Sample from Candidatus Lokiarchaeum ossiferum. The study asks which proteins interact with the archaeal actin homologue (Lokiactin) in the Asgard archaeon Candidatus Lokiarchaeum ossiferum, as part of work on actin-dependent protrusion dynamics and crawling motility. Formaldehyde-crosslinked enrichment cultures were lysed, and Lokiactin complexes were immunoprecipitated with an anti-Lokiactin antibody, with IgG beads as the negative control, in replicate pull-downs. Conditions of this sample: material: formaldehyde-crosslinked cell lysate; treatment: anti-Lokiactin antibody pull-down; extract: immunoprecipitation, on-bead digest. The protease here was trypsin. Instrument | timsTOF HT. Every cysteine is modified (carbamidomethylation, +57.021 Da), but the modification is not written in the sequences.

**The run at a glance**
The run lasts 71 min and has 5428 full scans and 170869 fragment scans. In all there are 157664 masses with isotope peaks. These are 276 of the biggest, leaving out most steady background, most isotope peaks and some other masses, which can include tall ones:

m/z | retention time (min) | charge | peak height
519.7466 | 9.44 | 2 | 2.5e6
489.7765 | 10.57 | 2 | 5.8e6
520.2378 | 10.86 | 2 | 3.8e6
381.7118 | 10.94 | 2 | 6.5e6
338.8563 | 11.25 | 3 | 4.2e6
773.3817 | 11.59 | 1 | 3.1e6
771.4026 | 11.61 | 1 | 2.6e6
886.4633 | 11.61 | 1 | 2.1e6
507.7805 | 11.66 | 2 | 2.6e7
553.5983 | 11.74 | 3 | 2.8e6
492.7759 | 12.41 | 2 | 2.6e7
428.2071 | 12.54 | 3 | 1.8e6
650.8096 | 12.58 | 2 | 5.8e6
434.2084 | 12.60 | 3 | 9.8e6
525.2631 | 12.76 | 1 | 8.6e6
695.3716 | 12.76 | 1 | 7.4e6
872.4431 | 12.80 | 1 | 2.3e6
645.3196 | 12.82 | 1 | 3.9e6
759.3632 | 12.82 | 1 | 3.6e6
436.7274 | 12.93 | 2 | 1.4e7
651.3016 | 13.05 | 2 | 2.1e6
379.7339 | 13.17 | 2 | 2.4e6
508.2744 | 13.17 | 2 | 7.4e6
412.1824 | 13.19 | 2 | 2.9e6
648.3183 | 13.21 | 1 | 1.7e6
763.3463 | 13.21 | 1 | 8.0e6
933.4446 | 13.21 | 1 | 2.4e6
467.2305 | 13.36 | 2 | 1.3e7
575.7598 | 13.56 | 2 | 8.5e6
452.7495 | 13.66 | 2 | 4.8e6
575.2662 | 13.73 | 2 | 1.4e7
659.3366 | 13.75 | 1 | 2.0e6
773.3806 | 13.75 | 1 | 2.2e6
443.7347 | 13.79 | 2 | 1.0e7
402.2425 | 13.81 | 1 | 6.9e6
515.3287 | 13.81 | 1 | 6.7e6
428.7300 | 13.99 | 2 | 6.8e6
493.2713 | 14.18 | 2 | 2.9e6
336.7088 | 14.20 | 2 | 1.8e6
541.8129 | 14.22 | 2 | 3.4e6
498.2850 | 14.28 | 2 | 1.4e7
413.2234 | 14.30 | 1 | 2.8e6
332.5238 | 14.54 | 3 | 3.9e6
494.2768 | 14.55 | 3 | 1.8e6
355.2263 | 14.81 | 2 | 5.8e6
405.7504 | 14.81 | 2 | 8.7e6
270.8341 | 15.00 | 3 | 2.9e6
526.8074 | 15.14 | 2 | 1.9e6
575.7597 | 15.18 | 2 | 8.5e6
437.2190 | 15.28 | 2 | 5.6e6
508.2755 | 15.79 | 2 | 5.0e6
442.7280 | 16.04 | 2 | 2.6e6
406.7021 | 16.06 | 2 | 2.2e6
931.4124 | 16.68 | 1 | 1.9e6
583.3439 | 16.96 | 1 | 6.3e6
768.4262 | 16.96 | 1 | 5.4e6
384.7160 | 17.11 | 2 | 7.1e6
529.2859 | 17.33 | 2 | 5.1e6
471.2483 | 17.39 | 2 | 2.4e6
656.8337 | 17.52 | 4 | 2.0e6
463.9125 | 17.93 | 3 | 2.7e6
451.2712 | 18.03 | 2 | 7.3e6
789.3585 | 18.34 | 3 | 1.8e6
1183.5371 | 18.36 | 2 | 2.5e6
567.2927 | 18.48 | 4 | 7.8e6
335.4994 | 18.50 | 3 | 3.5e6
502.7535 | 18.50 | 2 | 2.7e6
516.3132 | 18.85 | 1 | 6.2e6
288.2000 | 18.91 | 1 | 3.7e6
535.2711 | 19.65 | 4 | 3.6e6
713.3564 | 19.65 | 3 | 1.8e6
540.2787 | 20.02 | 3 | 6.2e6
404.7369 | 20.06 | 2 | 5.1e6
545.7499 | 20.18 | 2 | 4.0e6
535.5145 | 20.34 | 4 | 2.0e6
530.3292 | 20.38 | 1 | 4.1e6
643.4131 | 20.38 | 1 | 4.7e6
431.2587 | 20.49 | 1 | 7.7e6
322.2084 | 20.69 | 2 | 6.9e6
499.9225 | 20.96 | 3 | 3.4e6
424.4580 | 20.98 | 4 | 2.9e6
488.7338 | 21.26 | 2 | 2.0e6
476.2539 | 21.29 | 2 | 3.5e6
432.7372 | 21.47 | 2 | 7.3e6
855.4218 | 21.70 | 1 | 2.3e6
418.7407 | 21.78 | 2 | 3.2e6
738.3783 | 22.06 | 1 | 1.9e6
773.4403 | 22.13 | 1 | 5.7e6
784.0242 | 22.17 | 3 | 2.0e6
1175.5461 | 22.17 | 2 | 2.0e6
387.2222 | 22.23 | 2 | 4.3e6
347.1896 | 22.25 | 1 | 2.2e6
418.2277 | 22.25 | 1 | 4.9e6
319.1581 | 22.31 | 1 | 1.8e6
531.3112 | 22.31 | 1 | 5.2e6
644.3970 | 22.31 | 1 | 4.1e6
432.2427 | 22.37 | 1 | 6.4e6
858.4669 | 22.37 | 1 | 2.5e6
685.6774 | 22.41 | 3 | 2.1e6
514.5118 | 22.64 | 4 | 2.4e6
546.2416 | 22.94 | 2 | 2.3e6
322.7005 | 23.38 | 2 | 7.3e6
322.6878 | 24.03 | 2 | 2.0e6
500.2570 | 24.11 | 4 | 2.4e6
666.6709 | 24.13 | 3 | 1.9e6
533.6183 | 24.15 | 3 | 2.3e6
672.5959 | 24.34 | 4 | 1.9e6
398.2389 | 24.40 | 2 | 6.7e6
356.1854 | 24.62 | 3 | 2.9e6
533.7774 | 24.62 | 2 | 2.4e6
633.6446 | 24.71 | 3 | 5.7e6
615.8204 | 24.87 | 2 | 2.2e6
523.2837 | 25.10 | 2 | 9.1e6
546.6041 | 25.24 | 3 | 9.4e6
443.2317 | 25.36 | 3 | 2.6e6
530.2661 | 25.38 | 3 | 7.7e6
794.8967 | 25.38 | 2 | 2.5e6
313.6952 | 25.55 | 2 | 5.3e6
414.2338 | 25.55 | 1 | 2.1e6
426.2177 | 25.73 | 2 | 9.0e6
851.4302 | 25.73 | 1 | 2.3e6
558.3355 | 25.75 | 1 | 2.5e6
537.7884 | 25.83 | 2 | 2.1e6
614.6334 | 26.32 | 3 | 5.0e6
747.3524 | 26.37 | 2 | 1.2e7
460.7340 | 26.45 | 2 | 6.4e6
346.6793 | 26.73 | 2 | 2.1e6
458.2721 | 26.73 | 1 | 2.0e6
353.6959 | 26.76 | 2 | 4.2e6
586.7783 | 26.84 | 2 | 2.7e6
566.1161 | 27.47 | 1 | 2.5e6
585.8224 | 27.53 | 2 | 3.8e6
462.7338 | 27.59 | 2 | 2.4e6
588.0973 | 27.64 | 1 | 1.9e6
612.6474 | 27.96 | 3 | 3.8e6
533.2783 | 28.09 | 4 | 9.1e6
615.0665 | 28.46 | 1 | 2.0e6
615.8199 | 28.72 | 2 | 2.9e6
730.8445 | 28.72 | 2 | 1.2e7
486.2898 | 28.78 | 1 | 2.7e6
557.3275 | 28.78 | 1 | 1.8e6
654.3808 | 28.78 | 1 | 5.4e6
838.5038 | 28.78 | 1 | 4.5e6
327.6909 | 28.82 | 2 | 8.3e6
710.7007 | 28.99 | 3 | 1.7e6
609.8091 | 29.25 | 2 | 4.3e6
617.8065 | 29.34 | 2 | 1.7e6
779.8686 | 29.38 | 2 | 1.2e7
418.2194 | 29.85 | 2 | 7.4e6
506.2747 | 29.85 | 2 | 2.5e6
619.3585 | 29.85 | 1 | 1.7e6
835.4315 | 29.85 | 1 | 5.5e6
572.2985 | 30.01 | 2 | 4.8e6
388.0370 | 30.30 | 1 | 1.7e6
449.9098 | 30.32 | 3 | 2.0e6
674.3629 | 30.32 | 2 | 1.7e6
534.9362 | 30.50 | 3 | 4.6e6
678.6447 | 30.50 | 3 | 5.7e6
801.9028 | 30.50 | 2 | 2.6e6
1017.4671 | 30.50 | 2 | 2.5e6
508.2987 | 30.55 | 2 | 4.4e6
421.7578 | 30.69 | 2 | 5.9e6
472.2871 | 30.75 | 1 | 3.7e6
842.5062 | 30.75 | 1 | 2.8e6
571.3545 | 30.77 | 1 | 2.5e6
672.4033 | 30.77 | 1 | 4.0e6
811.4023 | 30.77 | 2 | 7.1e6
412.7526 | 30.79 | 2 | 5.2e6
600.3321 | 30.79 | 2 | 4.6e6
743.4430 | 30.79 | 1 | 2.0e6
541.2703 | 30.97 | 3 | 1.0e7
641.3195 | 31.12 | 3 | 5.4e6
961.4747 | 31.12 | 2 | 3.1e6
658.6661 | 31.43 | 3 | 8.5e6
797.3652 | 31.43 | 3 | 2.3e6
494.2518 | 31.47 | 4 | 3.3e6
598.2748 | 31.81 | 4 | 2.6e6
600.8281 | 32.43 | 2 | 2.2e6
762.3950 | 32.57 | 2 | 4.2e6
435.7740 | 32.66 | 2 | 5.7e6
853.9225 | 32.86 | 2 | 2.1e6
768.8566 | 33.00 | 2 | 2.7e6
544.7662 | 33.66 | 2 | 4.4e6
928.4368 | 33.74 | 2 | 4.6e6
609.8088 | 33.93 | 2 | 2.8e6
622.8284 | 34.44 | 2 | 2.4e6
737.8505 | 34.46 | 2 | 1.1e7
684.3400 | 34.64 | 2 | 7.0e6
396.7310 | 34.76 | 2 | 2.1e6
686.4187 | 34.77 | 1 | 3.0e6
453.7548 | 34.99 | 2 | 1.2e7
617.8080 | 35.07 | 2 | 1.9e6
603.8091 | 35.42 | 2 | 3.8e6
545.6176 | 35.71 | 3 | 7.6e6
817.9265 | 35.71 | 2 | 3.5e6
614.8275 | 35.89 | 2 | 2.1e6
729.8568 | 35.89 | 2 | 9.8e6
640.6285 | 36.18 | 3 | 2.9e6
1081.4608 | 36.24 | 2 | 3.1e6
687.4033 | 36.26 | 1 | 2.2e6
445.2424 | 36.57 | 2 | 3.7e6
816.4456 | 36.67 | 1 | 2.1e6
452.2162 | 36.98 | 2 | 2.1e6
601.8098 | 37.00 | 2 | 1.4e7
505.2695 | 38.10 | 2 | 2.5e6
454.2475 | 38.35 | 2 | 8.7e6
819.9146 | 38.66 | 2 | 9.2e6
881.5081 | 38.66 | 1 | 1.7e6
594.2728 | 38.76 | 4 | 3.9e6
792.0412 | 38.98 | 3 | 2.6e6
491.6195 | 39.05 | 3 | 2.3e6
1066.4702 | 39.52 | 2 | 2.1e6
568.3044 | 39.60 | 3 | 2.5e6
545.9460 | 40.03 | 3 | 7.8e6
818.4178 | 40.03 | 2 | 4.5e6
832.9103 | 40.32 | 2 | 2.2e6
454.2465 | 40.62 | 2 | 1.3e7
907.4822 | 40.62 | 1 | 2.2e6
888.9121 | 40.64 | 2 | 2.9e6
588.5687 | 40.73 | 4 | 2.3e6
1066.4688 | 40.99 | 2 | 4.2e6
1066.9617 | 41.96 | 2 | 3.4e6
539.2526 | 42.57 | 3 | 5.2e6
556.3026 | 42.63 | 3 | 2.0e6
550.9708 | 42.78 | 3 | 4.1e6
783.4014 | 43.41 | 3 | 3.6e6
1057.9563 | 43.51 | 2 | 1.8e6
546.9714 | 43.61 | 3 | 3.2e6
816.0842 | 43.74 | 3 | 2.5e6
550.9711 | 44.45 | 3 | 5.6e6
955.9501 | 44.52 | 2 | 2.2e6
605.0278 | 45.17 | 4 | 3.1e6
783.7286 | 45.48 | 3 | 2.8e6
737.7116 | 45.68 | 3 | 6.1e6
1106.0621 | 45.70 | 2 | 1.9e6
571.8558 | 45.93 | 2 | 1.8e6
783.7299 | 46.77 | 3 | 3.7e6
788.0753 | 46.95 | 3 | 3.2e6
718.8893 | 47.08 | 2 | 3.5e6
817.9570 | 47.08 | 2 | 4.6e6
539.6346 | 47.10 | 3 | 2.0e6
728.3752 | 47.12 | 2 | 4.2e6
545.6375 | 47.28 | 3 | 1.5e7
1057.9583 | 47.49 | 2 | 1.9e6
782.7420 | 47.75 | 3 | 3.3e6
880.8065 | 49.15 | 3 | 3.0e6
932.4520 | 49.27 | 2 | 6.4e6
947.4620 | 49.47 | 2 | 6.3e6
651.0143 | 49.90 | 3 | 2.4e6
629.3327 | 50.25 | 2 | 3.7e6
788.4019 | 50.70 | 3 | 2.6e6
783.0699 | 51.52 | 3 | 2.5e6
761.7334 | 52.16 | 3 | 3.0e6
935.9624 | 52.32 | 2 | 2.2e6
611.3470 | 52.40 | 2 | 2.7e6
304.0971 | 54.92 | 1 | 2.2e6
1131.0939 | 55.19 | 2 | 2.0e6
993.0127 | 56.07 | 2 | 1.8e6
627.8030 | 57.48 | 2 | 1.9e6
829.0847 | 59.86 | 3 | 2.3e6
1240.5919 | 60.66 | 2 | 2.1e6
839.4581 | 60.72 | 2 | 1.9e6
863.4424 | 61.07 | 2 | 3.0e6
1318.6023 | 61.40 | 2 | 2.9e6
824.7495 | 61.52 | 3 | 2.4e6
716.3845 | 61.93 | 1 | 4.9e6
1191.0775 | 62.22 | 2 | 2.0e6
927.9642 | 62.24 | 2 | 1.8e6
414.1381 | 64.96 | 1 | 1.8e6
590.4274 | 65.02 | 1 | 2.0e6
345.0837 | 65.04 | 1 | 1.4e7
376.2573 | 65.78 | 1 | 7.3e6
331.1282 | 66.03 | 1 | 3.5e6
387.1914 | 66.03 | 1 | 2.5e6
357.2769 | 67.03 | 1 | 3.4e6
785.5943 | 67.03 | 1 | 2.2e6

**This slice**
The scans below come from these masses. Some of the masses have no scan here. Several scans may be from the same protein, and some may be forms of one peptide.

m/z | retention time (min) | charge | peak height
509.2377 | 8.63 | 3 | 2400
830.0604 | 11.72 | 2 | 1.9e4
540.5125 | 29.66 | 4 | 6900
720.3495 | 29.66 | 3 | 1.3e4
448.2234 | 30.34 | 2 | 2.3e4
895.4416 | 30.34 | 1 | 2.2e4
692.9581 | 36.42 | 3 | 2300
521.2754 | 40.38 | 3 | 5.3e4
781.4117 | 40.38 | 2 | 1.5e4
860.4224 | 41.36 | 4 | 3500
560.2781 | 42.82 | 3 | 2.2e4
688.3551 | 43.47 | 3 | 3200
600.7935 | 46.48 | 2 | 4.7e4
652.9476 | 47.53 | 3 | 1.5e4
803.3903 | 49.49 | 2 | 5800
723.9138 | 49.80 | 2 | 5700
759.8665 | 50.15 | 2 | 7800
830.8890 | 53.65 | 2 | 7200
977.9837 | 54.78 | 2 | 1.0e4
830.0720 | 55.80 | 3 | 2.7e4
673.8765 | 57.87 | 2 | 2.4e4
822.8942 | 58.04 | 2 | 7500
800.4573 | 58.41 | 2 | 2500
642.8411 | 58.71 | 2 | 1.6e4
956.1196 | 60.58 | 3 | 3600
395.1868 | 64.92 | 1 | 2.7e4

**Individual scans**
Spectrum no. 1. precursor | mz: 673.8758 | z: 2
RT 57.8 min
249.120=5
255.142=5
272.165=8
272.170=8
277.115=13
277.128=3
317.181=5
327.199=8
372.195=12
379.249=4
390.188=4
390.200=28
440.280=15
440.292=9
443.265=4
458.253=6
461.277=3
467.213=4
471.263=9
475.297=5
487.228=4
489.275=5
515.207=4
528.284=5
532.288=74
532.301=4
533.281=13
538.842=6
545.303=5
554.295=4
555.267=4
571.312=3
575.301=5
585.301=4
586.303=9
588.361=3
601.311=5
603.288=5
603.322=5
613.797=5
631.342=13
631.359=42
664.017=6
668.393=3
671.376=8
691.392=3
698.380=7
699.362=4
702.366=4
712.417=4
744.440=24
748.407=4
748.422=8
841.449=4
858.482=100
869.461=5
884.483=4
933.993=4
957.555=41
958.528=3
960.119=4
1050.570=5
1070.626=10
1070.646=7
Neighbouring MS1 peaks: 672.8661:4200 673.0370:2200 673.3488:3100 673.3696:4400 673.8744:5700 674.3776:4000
Proposed peptide: EFLVNLVPYPR
Posterior probability: 99%
Protein: Tubulin-like protein CetZ (NEF87_000709, A0ABY6HLN9)
Matched peaks: 272.170 y_2+, 532.288 y_4+, 631.359 y_5+, 744.440 y_6+, 858.482 y_7+, 957.555 y_8+, 1070.626 y_9+, 277.115 b_2+, 390.200 b_3+, 489.275 b_4+, 603.322 b_5+, 255.142 y_2-NH3+, 841.449 y_7-NH3+, 372.195 b_3-H2O+, 471.263 b_4-H2O+, 585.301 b_5-H2O+, 698.380 b_6-H2O+, 699.362 b_6-NH3+, 249.120 a_2+, 461.277 a_4+

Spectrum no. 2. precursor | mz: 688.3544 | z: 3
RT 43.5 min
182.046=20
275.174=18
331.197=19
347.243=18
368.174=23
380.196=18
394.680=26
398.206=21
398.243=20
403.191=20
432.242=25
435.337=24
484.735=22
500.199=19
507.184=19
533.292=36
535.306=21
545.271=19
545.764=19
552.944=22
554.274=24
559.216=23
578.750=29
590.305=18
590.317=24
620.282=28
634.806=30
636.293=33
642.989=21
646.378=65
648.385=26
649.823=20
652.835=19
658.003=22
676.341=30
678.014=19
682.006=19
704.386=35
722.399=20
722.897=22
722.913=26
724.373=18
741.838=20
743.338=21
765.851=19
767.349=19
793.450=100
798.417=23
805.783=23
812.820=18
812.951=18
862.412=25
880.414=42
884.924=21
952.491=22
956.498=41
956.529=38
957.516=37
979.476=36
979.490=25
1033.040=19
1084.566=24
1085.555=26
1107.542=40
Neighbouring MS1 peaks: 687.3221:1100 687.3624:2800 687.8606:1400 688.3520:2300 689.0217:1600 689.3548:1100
Proposed peptide: LHEVQDTGVQYFITTSPK
Posterior probability: 99%
Protein: Dihydromethanophenazine:CoB--CoM heterodisulfide reductase subunit D (NEF87_000687, A0ABY6HLL8)
Matched peaks: 331.197 y_3+, 432.242 y_4+, 533.292 y_5+, 646.378 y_6+, 793.450 y_7+, 956.498 y_8+, 1084.566 y_9+, 380.196 b_3+, 880.414 b_8+, 979.490 b_9+, 1107.542 b_10+, 554.274 b_10++, 403.191 b_7-H2O++, 862.412 b_8-H2O+, 545.271 b_10-H2O++, 545.764 b_10-NH3++

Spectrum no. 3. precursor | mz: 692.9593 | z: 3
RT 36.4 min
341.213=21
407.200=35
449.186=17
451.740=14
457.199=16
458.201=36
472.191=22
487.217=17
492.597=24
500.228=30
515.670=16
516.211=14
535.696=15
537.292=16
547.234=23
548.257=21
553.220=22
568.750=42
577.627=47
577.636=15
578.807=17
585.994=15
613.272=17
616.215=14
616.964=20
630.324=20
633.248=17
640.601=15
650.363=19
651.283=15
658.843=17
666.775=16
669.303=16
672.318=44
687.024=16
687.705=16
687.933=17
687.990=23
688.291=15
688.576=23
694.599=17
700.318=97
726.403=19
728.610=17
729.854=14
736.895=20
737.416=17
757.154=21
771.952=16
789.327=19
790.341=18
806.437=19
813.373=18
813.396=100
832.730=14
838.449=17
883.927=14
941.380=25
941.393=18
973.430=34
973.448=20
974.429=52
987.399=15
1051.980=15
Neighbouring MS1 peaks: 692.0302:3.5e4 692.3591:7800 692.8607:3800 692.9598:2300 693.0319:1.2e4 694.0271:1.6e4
Proposed peptide: NNDRDYYYCISDYSTK
Posterior probability: 90%
Protein: Methyltransferase type 11 domain-containing protein (NEF87_004355, A0ABY6HX13)
Matched peaks: 613.272 y_5+, 700.318 y_6+, 813.396 y_7+, 407.200 y_7++, 973.430 y_8+, 487.217 y_8++, 568.750 y_9++, 789.327 y_12++, 500.228 b_4+, 941.380 b_7+

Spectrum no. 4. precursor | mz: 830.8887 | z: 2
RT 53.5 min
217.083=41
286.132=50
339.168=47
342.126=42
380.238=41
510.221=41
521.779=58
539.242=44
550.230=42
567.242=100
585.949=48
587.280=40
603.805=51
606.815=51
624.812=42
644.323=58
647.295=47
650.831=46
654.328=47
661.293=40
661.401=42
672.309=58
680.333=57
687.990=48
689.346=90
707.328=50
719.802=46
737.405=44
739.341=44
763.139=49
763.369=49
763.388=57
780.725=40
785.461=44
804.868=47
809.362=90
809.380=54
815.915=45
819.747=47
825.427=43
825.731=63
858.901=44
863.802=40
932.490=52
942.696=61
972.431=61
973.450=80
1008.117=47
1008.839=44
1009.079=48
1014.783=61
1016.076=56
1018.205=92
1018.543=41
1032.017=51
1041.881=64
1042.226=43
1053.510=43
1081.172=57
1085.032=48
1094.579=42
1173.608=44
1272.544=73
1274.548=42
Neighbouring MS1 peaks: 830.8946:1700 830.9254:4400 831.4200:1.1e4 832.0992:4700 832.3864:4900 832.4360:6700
Proposed peptide: GAFLNWYEIEGM[Oxidation]SK
Posterior probability: 90%
Protein: Tubulin-like protein CetZ (NEF87_000709, A0ABY6HLN9)
Matched peaks: 567.242 y_5+, 680.333 y_6+, 809.362 y_7+, 972.431 y_8+, 1272.544 y_10+, 689.346 b_6+, 672.309 b_6-NH3+

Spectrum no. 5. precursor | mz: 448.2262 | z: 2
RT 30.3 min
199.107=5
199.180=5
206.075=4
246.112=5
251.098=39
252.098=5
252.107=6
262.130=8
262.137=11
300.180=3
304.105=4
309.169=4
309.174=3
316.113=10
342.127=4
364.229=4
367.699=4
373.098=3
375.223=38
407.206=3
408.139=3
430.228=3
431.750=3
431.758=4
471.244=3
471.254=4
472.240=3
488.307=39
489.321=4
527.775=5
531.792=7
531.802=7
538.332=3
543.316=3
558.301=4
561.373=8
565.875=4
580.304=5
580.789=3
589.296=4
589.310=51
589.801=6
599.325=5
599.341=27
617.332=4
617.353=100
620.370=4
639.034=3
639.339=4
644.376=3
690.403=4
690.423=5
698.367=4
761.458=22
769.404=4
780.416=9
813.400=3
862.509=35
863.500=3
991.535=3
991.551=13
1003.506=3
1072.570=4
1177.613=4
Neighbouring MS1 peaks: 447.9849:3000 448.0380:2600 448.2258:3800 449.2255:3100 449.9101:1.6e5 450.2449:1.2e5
Proposed peptide: DYEIIDK
Posterior probability: 95%
Protein: Uncharacterized protein (NEF87_004662, A0ABY6HXX8)
Matched peaks: 262.137 y_2+, 375.223 y_3+, 488.307 y_4+, 617.353 y_5+, 309.174 y_5++, 780.416 y_6+, 408.139 b_3+, 599.341 y_5-H2O+, 251.098 a_2+, 471.244 internal EIID

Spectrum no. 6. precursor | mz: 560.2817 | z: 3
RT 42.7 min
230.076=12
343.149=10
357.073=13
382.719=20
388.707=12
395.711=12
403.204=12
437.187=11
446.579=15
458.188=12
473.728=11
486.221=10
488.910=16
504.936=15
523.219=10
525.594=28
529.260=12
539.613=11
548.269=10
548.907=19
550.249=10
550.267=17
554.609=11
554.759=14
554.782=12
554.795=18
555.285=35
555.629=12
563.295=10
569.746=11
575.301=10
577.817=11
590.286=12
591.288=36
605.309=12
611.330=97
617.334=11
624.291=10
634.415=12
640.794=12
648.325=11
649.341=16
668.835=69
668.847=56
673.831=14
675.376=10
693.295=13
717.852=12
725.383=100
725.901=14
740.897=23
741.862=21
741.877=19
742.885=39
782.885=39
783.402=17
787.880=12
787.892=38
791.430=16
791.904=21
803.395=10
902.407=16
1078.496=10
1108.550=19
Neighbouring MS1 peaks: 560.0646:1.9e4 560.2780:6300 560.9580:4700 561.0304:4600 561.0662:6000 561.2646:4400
Proposed peptide: NDLDLTEDERFAIK
Posterior probability: 90%
Protein: Uncharacterized protein (NEF87_004662, A0ABY6HXX8)
Matched peaks: 634.415 y_5+, 1108.550 y_9+, 554.782 y_9++, 611.330 y_10++, 668.835 y_11++, 725.383 y_12++, 782.885 y_13++, 230.076 b_2+, 458.188 b_4+, 554.609 precursor-NH3+++

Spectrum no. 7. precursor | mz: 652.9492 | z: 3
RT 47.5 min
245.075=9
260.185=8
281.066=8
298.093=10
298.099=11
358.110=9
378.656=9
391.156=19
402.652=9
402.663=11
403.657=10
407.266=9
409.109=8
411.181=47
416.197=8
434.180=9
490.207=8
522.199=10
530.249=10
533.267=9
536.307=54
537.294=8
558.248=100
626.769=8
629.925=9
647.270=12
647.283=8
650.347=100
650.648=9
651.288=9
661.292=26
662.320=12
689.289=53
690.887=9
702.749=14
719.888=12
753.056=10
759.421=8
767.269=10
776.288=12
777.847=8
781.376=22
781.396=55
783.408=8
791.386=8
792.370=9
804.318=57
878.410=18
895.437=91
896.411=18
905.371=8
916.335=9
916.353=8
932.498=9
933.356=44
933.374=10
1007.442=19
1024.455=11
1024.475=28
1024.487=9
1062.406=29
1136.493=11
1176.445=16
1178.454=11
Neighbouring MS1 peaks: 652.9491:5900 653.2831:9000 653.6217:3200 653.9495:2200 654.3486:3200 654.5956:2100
Proposed peptide: CHIFMDEENMNEFIK
Posterior probability: 99%
Protein: Uncharacterized protein (NEF87_004662, A0ABY6HXX8)
Matched peaks: 407.266 y_3+, 536.307 y_4+, 650.347 y_5+, 781.396 y_6+, 895.437 y_7+, 1024.475 y_8+, 298.099 b_2+, 411.181 b_3+, 558.248 b_4+, 689.289 b_5+, 804.318 b_6+, 402.663 b_6++, 933.356 b_7+, 1062.406 b_8+, 1176.445 b_9+, 878.410 y_7-NH3+, 1007.442 y_8-NH3+, 1136.493 y_9-NH3+, 702.749 b_11-NH3++, 767.269 b_12-NH3++, 661.292 a_5+, 905.371 a_7+, 647.270 precursor-NH3+++, 245.075 internal DE, 522.199 internal MNEF

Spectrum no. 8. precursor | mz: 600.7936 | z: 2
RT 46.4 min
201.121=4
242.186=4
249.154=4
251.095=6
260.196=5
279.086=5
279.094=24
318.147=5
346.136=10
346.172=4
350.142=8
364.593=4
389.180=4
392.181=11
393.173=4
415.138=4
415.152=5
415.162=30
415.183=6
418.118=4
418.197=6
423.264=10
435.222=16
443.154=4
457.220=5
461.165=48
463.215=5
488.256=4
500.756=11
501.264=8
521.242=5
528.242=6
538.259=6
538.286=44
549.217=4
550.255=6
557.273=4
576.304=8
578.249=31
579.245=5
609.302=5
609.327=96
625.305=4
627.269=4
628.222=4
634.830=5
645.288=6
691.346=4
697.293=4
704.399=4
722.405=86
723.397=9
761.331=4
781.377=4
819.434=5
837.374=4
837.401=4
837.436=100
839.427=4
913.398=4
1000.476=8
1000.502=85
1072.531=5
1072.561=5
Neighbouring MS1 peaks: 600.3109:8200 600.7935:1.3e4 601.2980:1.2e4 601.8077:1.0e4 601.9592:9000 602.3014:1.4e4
Proposed peptide: EAYDLADYIK
Posterior probability: 99%
Protein: Uncharacterized protein (NEF87_004662, A0ABY6HXX8)
Matched peaks: 260.196 y_2+, 423.264 y_3+, 538.286 y_4+, 609.327 y_5+, 722.405 y_6+, 837.436 y_7+, 1000.502 y_8+, 500.756 y_8++, 242.186 y_2-H2O+, 704.399 y_6-H2O+, 819.434 y_7-H2O+, 346.136 b_3-H2O+, 461.165 b_4-H2O+, 645.288 b_6-H2O+, 392.181 internal YDL, 415.183 internal DLAD

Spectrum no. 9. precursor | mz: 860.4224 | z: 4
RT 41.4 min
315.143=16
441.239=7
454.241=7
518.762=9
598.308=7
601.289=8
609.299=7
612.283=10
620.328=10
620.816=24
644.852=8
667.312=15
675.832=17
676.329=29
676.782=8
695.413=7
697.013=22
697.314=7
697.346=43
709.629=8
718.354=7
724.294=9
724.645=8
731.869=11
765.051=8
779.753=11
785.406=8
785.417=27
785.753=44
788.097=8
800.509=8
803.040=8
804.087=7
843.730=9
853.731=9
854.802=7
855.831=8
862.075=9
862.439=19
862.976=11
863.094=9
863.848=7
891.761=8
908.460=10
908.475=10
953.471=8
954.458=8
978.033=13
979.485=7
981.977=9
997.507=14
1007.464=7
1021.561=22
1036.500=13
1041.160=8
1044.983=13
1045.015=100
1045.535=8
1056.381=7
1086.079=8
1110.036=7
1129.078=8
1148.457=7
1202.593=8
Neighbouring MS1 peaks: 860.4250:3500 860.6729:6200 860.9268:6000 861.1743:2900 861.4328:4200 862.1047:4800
Proposed peptide: no reliable match

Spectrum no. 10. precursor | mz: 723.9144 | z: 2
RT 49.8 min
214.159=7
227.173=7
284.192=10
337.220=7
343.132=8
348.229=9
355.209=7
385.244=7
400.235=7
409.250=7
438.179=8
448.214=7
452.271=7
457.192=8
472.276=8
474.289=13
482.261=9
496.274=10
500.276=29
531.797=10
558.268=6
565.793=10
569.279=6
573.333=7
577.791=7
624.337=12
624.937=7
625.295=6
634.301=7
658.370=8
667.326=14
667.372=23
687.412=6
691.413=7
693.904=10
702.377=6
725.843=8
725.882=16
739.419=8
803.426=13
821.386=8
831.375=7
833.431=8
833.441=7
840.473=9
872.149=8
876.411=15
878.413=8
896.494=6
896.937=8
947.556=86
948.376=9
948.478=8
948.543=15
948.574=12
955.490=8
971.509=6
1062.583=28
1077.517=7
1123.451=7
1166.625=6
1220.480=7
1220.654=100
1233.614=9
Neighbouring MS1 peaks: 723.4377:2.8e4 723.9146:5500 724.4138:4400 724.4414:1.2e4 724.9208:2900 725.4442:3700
Proposed peptide: LIGTDPLLQSYVK
Posterior probability: 99%
Protein: beta-galactosidase (NEF87_002912, A0ABY6HW91)
Matched peaks: 409.250 y_3+, 496.274 y_4+, 624.337 y_5+, 947.556 y_8+, 474.289 y_8++, 1062.583 y_9+, 531.797 y_9++, 1220.654 y_11+, 667.372 y_12++, 227.173 b_2+, 284.192 b_3+, 385.244 b_4+, 500.276 b_5+, 658.370 y_12-H2O++, 482.261 b_5-H2O+, 472.276 a_5+

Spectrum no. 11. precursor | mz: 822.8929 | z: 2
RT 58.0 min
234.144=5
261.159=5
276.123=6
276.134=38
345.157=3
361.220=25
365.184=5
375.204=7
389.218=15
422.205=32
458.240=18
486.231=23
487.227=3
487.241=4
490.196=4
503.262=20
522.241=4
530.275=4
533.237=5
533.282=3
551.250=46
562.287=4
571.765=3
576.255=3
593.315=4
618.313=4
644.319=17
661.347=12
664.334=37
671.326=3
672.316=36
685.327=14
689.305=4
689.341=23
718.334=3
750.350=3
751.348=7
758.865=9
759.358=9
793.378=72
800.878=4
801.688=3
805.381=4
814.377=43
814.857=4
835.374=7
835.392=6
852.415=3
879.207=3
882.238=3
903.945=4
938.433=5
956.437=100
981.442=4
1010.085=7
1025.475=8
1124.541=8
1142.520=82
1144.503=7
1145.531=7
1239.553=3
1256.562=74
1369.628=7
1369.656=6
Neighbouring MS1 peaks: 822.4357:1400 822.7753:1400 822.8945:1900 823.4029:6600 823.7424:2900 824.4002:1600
Relative to scan 4, this peptide measures about 15.99 Da lighter. Recurring here: that scan's b_6+. Shifted by that mass: that scan's y_5+ to 551.250, y_6+ to 664.334, y_7+ to 793.378, y_8+ to 956.437, y_10+ to 1256.562.
Proposed peptide: GAFLNWYEIEGMSK
Posterior probability: 99%
Protein: Tubulin-like protein CetZ (NEF87_000709, A0ABY6HLN9)
Matched peaks: 234.144 y_2+, 365.184 y_3+, 422.205 y_4+, 551.250 y_5+, 664.334 y_6+, 793.378 y_7+, 956.437 y_8+, 1142.520 y_9+, 571.765 y_9++, 1256.562 y_10+, 1369.656 y_11+, 685.327 y_11++, 758.865 y_12++, 276.134 b_3+, 389.218 b_4+, 503.262 b_5+, 689.341 b_6+, 852.415 b_7+, 981.442 b_8+, 533.237 y_5-H2O+, 938.433 y_8-H2O+, 1239.553 y_10-NH3+, 750.350 y_12-NH3++, 486.231 b_5-NH3+, 671.326 b_6-H2O+, 672.316 b_6-NH3+, 835.374 b_7-NH3+, 661.347 a_6+, 814.377 precursor-NH3++, 261.159 internal FL, 375.204 internal FLN

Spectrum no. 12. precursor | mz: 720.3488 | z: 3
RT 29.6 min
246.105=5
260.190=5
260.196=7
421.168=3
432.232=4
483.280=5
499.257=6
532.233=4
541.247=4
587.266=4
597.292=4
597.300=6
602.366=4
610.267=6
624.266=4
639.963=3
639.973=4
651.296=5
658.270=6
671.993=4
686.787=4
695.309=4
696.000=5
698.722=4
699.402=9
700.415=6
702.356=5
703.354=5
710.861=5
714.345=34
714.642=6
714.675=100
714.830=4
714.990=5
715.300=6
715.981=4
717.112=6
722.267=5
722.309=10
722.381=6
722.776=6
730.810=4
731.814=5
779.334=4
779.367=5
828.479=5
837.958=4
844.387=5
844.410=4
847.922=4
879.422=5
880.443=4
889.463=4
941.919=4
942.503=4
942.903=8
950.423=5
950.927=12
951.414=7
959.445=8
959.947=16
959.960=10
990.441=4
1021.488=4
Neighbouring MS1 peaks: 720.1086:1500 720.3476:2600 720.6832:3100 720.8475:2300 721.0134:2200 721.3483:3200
Proposed peptide: QICAEHNLDHNGAPIGGDIK
Posterior probability: 90%
Protein: Tubulin-like protein CetZ (NEF87_000709, A0ABY6HLN9)
Matched peaks: 260.196 y_2+, 699.402 y_7+, 597.300 y_12++, 710.861 y_14++, 879.422 y_17++, 959.445 y_18++, 639.963 y_18+++, 541.247 b_9++, 695.309 b_12++, 730.810 b_13++, 779.334 b_14++, 950.423 b_18++, 702.356 y_14-NH3++, 950.927 y_18-NH3++, 532.233 b_9-H2O++, 658.270 b_11-NH3++, 686.787 b_12-NH3++, 722.309 b_13-NH3++, 941.919 b_18-NH3++, 714.345 precursor-H2O+++, 714.675 precursor-NH3+++, 959.947 y_18++ M+1

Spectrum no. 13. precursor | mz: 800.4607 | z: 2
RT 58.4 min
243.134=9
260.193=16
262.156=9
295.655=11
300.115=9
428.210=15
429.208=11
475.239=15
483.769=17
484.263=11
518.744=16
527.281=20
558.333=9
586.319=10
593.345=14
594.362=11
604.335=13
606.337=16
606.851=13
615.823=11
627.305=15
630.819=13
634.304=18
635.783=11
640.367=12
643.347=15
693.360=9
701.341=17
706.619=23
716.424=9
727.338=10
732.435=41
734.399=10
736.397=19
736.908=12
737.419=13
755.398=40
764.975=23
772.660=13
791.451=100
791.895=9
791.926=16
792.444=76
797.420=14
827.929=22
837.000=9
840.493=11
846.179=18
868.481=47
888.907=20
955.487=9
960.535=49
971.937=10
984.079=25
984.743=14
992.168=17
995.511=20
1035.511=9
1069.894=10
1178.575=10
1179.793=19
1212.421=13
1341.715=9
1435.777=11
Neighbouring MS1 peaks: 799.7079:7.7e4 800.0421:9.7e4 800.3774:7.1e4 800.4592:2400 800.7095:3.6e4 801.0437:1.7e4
Proposed peptide: KPSDVLDLPFVELK
Posterior probability: 99%
Protein: Uncharacterized protein (NEF87_003044, A0ABY6HW21)
Matched peaks: 260.193 y_2+, 732.435 y_6+, 960.535 y_8+, 736.397 y_13++, 428.210 b_4+, 527.281 b_5+, 640.367 b_6+, 755.398 b_7+, 868.481 b_8+, 606.337 b_11++, 1435.777 b_13-H2O+, 791.451 precursor-H2O++, 791.926 precursor-NH3++, 586.319 internal PFVEL

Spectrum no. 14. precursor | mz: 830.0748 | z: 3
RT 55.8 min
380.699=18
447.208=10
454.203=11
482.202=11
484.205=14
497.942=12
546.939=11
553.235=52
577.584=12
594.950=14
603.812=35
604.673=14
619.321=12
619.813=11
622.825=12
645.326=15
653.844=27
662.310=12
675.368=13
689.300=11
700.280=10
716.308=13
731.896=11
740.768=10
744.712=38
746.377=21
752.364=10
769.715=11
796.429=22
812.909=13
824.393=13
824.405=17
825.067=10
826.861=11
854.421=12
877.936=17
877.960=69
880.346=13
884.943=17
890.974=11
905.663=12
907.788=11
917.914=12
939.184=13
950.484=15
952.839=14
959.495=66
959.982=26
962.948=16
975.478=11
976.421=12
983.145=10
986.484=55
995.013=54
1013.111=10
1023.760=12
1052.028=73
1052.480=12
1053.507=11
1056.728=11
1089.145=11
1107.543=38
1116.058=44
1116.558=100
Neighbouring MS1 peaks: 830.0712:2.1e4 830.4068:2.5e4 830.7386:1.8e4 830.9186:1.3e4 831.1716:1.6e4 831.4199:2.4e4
Proposed peptide: unassigned

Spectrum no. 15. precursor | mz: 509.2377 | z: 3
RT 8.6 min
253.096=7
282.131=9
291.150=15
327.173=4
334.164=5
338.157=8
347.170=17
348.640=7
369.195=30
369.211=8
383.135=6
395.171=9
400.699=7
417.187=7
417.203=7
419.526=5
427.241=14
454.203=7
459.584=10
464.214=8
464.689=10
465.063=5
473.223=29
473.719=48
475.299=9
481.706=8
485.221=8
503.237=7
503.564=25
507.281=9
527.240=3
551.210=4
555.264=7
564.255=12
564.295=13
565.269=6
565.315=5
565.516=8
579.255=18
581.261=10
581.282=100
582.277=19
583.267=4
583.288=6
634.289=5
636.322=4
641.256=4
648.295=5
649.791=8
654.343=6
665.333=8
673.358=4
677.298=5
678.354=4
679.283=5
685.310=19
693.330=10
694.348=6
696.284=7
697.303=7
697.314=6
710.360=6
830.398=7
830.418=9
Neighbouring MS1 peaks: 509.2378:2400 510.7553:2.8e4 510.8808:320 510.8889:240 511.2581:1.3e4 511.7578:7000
Proposed peptide: GVNRHEHDPDHGR
Posterior probability: 99%
Protein: beta-galactosidase (NEF87_002912, A0ABY6HW91)
Matched peaks: 369.195 y_3+, 581.282 y_5+, 417.187 y_7++, 481.706 y_8++, 685.310 y_11++, 427.241 b_4+, 564.295 b_5+, 693.330 b_6+, 347.170 b_6++, 830.398 b_7+, 473.223 b_8++, 579.255 b_10++, 564.255 y_5-NH3+, 679.283 y_6-NH3+, 464.214 b_8-H2O++, 503.237 precursor-H2O+++, 503.564 precursor-NH3+++

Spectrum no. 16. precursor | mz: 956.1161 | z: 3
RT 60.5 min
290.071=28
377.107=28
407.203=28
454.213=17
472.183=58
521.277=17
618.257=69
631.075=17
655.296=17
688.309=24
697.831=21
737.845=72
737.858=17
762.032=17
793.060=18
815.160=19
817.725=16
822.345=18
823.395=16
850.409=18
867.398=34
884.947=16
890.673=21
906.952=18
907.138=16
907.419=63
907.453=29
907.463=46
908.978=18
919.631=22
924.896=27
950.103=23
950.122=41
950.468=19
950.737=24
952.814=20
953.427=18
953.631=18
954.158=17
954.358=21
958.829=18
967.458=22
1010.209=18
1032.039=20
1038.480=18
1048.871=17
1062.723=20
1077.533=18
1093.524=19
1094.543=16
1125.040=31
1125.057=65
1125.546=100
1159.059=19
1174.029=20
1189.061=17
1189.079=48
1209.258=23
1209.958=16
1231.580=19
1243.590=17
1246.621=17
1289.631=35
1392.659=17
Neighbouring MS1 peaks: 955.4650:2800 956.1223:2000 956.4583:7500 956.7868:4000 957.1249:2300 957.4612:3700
Proposed peptide: CESLQGFIMTHAVGGGSGGGLGCLIMEK
Posterior probability: 90%
Protein: Tubulin-like protein CetZ (NEF87_000709, A0ABY6HLN9)
Matched peaks: 407.203 y_3+, 850.409 y_7+, 1077.533 y_10+, 1392.659 y_15+, 1125.040 y_23++, 1189.079 y_24++, 377.107 b_3+, 618.257 b_5+, 822.345 b_7+, 688.309 b_12++, 737.845 b_13++, 1174.029 b_24++, 737.858 y_16-NH3++, 472.183 b_4-H2O+, 950.122 precursor-H2O+++

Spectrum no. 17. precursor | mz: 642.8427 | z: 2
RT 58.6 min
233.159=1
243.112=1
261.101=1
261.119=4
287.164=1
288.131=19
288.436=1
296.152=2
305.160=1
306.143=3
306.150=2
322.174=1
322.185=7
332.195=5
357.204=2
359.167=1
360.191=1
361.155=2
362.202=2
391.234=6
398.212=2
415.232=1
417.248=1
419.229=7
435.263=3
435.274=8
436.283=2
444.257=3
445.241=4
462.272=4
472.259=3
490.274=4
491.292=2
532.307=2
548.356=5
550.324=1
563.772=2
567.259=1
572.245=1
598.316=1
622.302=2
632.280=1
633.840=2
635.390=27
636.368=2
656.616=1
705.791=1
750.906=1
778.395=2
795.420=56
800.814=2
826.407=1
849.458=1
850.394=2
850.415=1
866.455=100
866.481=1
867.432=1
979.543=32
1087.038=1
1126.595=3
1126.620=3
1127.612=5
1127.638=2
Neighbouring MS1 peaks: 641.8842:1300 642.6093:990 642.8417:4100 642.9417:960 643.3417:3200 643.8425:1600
Proposed peptide: GTFLACSLLFR
Posterior probability: 99%
Protein: Tubulin-like protein CetZ (NEF87_000709, A0ABY6HLN9)
Matched peaks: 322.185 y_2+, 435.274 y_3+, 548.356 y_4+, 635.390 y_5+, 795.420 y_6+, 398.212 y_6++, 866.455 y_7+, 979.543 y_8+, 1126.620 y_9+, 306.143 b_3+, 419.229 b_4+, 490.274 b_5+, 850.415 b_8+, 305.160 y_2-NH3+, 778.395 y_6-NH3+, 288.131 b_3-H2O+, 472.259 b_5-H2O+, 632.280 b_6-H2O+, 391.234 a_4+, 462.272 a_5+, 633.840 precursor-H2O++, 361.155 internal CSL

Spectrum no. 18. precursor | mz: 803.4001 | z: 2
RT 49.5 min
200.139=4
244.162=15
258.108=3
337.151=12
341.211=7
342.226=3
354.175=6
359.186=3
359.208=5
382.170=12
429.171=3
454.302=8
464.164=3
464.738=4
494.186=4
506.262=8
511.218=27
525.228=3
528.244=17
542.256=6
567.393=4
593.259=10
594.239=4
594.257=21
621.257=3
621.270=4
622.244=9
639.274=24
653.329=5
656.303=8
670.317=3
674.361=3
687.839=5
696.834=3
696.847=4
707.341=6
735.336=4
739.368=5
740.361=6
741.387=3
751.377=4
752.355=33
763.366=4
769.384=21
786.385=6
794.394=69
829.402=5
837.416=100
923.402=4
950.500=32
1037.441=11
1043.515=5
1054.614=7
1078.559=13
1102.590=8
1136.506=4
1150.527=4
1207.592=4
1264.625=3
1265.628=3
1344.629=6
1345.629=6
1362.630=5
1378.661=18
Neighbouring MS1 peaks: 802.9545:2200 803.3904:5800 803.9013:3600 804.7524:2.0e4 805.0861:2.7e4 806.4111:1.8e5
Proposed peptide: QVGNEQLPSFFDPK
Posterior probability: 99%
Protein: Tubulin-like protein CetZ (NEF87_000709, A0ABY6HLN9)
Matched peaks: 244.162 y_2+, 506.262 y_4+, 653.329 y_5+, 740.361 y_6+, 837.416 y_7+, 950.500 y_8+, 1078.559 y_9+, 1207.592 y_10+, 1378.661 y_12+, 739.368 y_13++, 528.244 b_5+, 656.303 b_6+, 769.384 b_7+, 1362.630 b_12+, 382.170 b_4-NH3+, 511.218 b_5-NH3+, 639.274 b_6-NH3+, 751.377 b_7-H2O+, 752.355 b_7-NH3+, 1344.629 b_12-H2O+, 200.139 a_2+, 741.387 a_7+, 794.394 precursor-H2O++, 258.108 internal EQ, 429.171 internal GNEQ, 594.257 internal PSFFD, 1345.629 b_12-H2O+ M+1

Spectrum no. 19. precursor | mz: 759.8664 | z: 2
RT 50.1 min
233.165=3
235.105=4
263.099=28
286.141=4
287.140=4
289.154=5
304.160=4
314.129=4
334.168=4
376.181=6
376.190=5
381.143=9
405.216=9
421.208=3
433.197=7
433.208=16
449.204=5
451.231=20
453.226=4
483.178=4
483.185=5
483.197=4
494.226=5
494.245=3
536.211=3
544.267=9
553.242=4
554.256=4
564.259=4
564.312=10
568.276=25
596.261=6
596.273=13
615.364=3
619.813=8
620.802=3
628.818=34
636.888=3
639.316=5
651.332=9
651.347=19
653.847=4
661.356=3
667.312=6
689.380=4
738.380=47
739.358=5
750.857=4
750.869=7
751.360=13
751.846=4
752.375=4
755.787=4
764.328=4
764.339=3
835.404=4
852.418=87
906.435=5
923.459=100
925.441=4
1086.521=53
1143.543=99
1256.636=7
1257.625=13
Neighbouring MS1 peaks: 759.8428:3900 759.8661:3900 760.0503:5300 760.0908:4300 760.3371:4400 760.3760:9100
Proposed peptide: FDIGYANSSIFER
Posterior probability: 99%
Protein: Uncharacterized protein (NEF87_003044, A0ABY6HW21)
Matched peaks: 304.160 y_2+, 451.231 y_3+, 564.312 y_4+, 651.347 y_5+, 738.380 y_6+, 852.418 y_7+, 923.459 y_8+, 1086.521 y_9+, 1143.543 y_10+, 1256.636 y_11+, 628.818 y_11++, 263.099 b_2+, 376.190 b_3+, 433.208 b_4+, 596.273 b_5+, 667.312 b_6+, 835.404 y_7-NH3+, 906.435 y_8-NH3+, 453.226 y_8-H2O++, 619.813 y_11-H2O++, 764.328 b_7-NH3+, 235.105 a_2+, 405.216 a_4+, 568.276 a_5+, 639.316 a_6+, 750.857 precursor-H2O++, 751.360 precursor-NH3++, 286.141 internal DIG, 449.204 internal DIGY

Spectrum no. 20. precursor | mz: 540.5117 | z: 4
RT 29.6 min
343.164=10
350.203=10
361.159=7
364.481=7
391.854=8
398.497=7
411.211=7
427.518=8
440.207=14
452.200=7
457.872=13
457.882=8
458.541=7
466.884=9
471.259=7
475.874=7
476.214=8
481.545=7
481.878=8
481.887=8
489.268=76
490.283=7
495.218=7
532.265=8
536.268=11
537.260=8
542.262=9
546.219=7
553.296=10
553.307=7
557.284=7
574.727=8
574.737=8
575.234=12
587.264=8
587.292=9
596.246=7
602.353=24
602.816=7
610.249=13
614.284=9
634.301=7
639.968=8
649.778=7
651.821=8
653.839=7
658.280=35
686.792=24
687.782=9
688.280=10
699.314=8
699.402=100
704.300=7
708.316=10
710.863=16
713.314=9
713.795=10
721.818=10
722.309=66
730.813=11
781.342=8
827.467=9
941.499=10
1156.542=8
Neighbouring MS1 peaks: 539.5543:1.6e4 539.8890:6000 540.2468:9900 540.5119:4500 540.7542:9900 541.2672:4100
The same neutral mass as scan 12, at another charge and at about the same time. The peaks in common include scan 12's b_13++, y_7+, y_14++ and y_18+++.
Proposed peptide: QICAEHNLDHNGAPIGGDIK
Posterior probability: 90%
Protein: Tubulin-like protein CetZ (NEF87_000709, A0ABY6HLN9)
Matched peaks: 489.268 y_5+, 602.353 y_6+, 699.402 y_7+, 350.203 y_7++, 827.467 y_9+, 941.499 y_10+, 471.259 y_10++, 653.839 y_13++, 710.863 y_14++, 639.968 y_18+++, 730.813 b_13++, 361.159 b_6-H2O++, 658.280 b_11-NH3++, 686.792 b_12-NH3++, 721.818 b_13-H2O++, 722.309 b_13-NH3++, 343.164 internal NLD, 553.296 internal PIGGDI

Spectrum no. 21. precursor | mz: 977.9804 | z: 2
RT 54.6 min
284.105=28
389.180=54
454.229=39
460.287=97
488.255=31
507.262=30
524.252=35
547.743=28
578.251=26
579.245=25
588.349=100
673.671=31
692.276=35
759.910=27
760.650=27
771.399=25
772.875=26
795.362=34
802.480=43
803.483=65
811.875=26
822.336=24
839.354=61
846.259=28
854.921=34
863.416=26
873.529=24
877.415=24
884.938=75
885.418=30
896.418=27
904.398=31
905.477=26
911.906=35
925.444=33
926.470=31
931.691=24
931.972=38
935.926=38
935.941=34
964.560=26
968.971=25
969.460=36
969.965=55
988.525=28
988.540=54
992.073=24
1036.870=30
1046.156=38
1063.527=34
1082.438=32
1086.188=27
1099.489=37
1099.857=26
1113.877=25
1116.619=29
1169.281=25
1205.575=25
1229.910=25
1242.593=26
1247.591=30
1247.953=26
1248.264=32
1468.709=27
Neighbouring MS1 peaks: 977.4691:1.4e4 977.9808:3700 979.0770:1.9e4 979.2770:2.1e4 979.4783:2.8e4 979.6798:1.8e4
Proposed peptide: SVFDENFQDATLQLTAR
Posterior probability: 99%
Protein: beta-galactosidase (NEF87_002912, A0ABY6HW91)
Matched peaks: 460.287 y_4+, 588.349 y_5+, 802.480 y_7+, 873.529 y_8+, 988.540 y_9+, 1116.619 y_10+, 884.938 y_15++, 578.251 b_5+, 692.276 b_6+, 839.354 b_7+, 1082.438 b_9+, 925.444 y_16-H2O++, 822.336 b_7-NH3+, 968.971 precursor-H2O++, 969.460 precursor-NH3++, 969.965 precursor-NH3++ M+1

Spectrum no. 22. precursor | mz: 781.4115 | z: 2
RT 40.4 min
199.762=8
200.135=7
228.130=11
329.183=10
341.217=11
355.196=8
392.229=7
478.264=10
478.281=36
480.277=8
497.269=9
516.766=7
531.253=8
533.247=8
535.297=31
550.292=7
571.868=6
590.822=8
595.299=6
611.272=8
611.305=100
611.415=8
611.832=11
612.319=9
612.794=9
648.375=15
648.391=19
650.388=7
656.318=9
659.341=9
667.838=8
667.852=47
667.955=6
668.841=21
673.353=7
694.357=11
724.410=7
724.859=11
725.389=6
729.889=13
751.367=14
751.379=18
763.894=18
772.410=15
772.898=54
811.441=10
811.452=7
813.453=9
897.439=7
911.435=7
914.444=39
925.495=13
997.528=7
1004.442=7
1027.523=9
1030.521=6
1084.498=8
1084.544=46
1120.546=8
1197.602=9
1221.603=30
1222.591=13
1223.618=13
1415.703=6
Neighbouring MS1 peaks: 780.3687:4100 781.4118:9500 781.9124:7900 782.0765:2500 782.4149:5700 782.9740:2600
Proposed peptide: NLIHGLYGGANSFAK
Posterior probability: 99%
Protein: Tubulin-like protein CetZ (NEF87_000709, A0ABY6HLN9)
Matched peaks: 694.357 y_7+, 751.379 y_8+, 914.444 y_9+, 1027.523 y_10+, 1084.544 y_11+, 1221.603 y_12+, 611.305 y_12++, 667.852 y_13++, 228.130 b_2+, 341.217 b_3+, 478.281 b_4+, 535.297 b_5+, 648.375 b_6+, 811.441 b_7+, 925.495 b_9+, 1197.602 b_12+, 1415.703 b_14+, 659.341 y_13-NH3++, 772.410 precursor-H2O++, 772.898 precursor-NH3++

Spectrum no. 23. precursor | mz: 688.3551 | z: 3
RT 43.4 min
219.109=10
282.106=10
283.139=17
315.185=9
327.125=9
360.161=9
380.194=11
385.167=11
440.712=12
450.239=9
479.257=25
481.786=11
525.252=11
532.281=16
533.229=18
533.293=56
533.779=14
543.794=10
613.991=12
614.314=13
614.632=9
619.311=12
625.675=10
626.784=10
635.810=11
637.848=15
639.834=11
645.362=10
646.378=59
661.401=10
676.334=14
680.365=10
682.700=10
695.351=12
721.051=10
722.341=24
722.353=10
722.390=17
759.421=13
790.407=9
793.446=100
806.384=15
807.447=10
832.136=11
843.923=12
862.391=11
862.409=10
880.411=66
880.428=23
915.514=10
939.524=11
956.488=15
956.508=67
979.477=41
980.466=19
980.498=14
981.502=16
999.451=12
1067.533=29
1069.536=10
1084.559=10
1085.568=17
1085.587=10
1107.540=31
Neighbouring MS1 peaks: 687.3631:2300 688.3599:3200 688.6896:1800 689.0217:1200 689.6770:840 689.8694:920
The same precursor as scan 2 and at about the same time. The peaks in common include scan 2's b_8+, b_9+, b_10+, y_5+, y_6+, y_7+, y_8+ and y_9+.
Proposed peptide: LHEVQDTGVQYFITTSPK
Posterior probability: 99%
Protein: Dihydromethanophenazine:CoB--CoM heterodisulfide reductase subunit D (NEF87_000687, A0ABY6HLL8)
Matched peaks: 533.293 y_5+, 646.378 y_6+, 793.446 y_7+, 956.508 y_8+, 1084.559 y_9+, 380.194 b_3+, 479.257 b_4+, 722.341 b_6+, 880.411 b_8+, 440.712 b_8++, 979.477 b_9+, 1107.540 b_10+, 635.810 b_11++, 1067.533 y_9-NH3+, 533.779 y_9-H2O++, 806.384 b_7-NH3+, 862.409 b_8-H2O+

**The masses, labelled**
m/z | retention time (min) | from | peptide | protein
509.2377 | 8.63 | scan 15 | GVNRHEHDPDHGR | beta-galactosidase (A0ABY6HW91)
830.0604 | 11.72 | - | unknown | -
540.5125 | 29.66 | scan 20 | QICAEHNLDHNGAPIGGDIK | Tubulin-like protein CetZ (A0ABY6HLN9)
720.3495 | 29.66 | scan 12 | QICAEHNLDHNGAPIGGDIK | Tubulin-like protein CetZ (A0ABY6HLN9)
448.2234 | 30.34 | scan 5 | DYEIIDK | Uncharacterized protein (A0ABY6HXX8)
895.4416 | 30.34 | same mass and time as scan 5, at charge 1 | DYEIIDK | Uncharacterized protein (A0ABY6HXX8)
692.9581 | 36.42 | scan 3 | NNDRDYYYCISDYSTK | Methyltransferase type 11 domain-containing protein (A0ABY6HX13)
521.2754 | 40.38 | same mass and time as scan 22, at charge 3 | NLIHGLYGGANSFAK | Tubulin-like protein CetZ (A0ABY6HLN9)
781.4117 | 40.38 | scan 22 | NLIHGLYGGANSFAK | Tubulin-like protein CetZ (A0ABY6HLN9)
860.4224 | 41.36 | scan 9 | unknown | -
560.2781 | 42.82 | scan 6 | NDLDLTEDERFAIK | Uncharacterized protein (A0ABY6HXX8)
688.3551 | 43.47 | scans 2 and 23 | LHEVQDTGVQYFITTSPK | Dihydromethanophenazine:CoB--CoM heterodisulfide reductase subunit D (A0ABY6HLL8)
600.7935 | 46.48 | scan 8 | EAYDLADYIK | Uncharacterized protein (A0ABY6HXX8)
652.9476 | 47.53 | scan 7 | CHIFMDEENMNEFIK | Uncharacterized protein (A0ABY6HXX8)
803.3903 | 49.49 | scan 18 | QVGNEQLPSFFDPK | Tubulin-like protein CetZ (A0ABY6HLN9)
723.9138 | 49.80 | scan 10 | LIGTDPLLQSYVK | beta-galactosidase (A0ABY6HW91)
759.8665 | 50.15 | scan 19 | FDIGYANSSIFER | Uncharacterized protein (A0ABY6HW21)
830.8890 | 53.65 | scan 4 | GAFLNWYEIEGM[Oxidation]SK | Tubulin-like protein CetZ (A0ABY6HLN9)
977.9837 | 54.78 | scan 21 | SVFDENFQDATLQLTAR | beta-galactosidase (A0ABY6HW91)
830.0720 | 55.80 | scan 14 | unknown | -
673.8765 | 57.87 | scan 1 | EFLVNLVPYPR | Tubulin-like protein CetZ (A0ABY6HLN9)
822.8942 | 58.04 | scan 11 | GAFLNWYEIEGMSK | Tubulin-like protein CetZ (A0ABY6HLN9)
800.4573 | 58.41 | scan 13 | KPSDVLDLPFVELK | Uncharacterized protein (A0ABY6HW21)
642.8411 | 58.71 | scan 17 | GTFLACSLLFR | Tubulin-like protein CetZ (A0ABY6HLN9)
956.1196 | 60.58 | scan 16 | CESLQGFIMTHAVGGGSGGGLGCLIMEK | Tubulin-like protein CetZ (A0ABY6HLN9)
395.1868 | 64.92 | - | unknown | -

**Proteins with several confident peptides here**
- Scans 1, 4, 11, 12, 16, 17, 18, 20 and 22: 7 peptides of Tubulin-like protein CetZ (NEF87_000709, A0ABY6HLN9). These scans cover residues 24-43, 74-102, 126-153, 251-261, 307-317 and 389-402 of its 424 residues.
- Scans 5, 6, 7 and 8: 4 peptides of Uncharacterized protein (NEF87_004662, A0ABY6HXX8). These scans cover residues 332-338, 345-359, 381-390 and 400-413 of its 431 residues.
- Scans 10, 15 and 21: 3 peptides of beta-galactosidase (NEF87_002912, A0ABY6HW91). These scans cover residues 227-243, 268-280 and 353-365 of its 1051 residues.
- Scans 13 and 19: 2 peptides of Uncharacterized protein (NEF87_003044, A0ABY6HW21). These scans cover residues 25-38 and 248-260 of its 400 residues.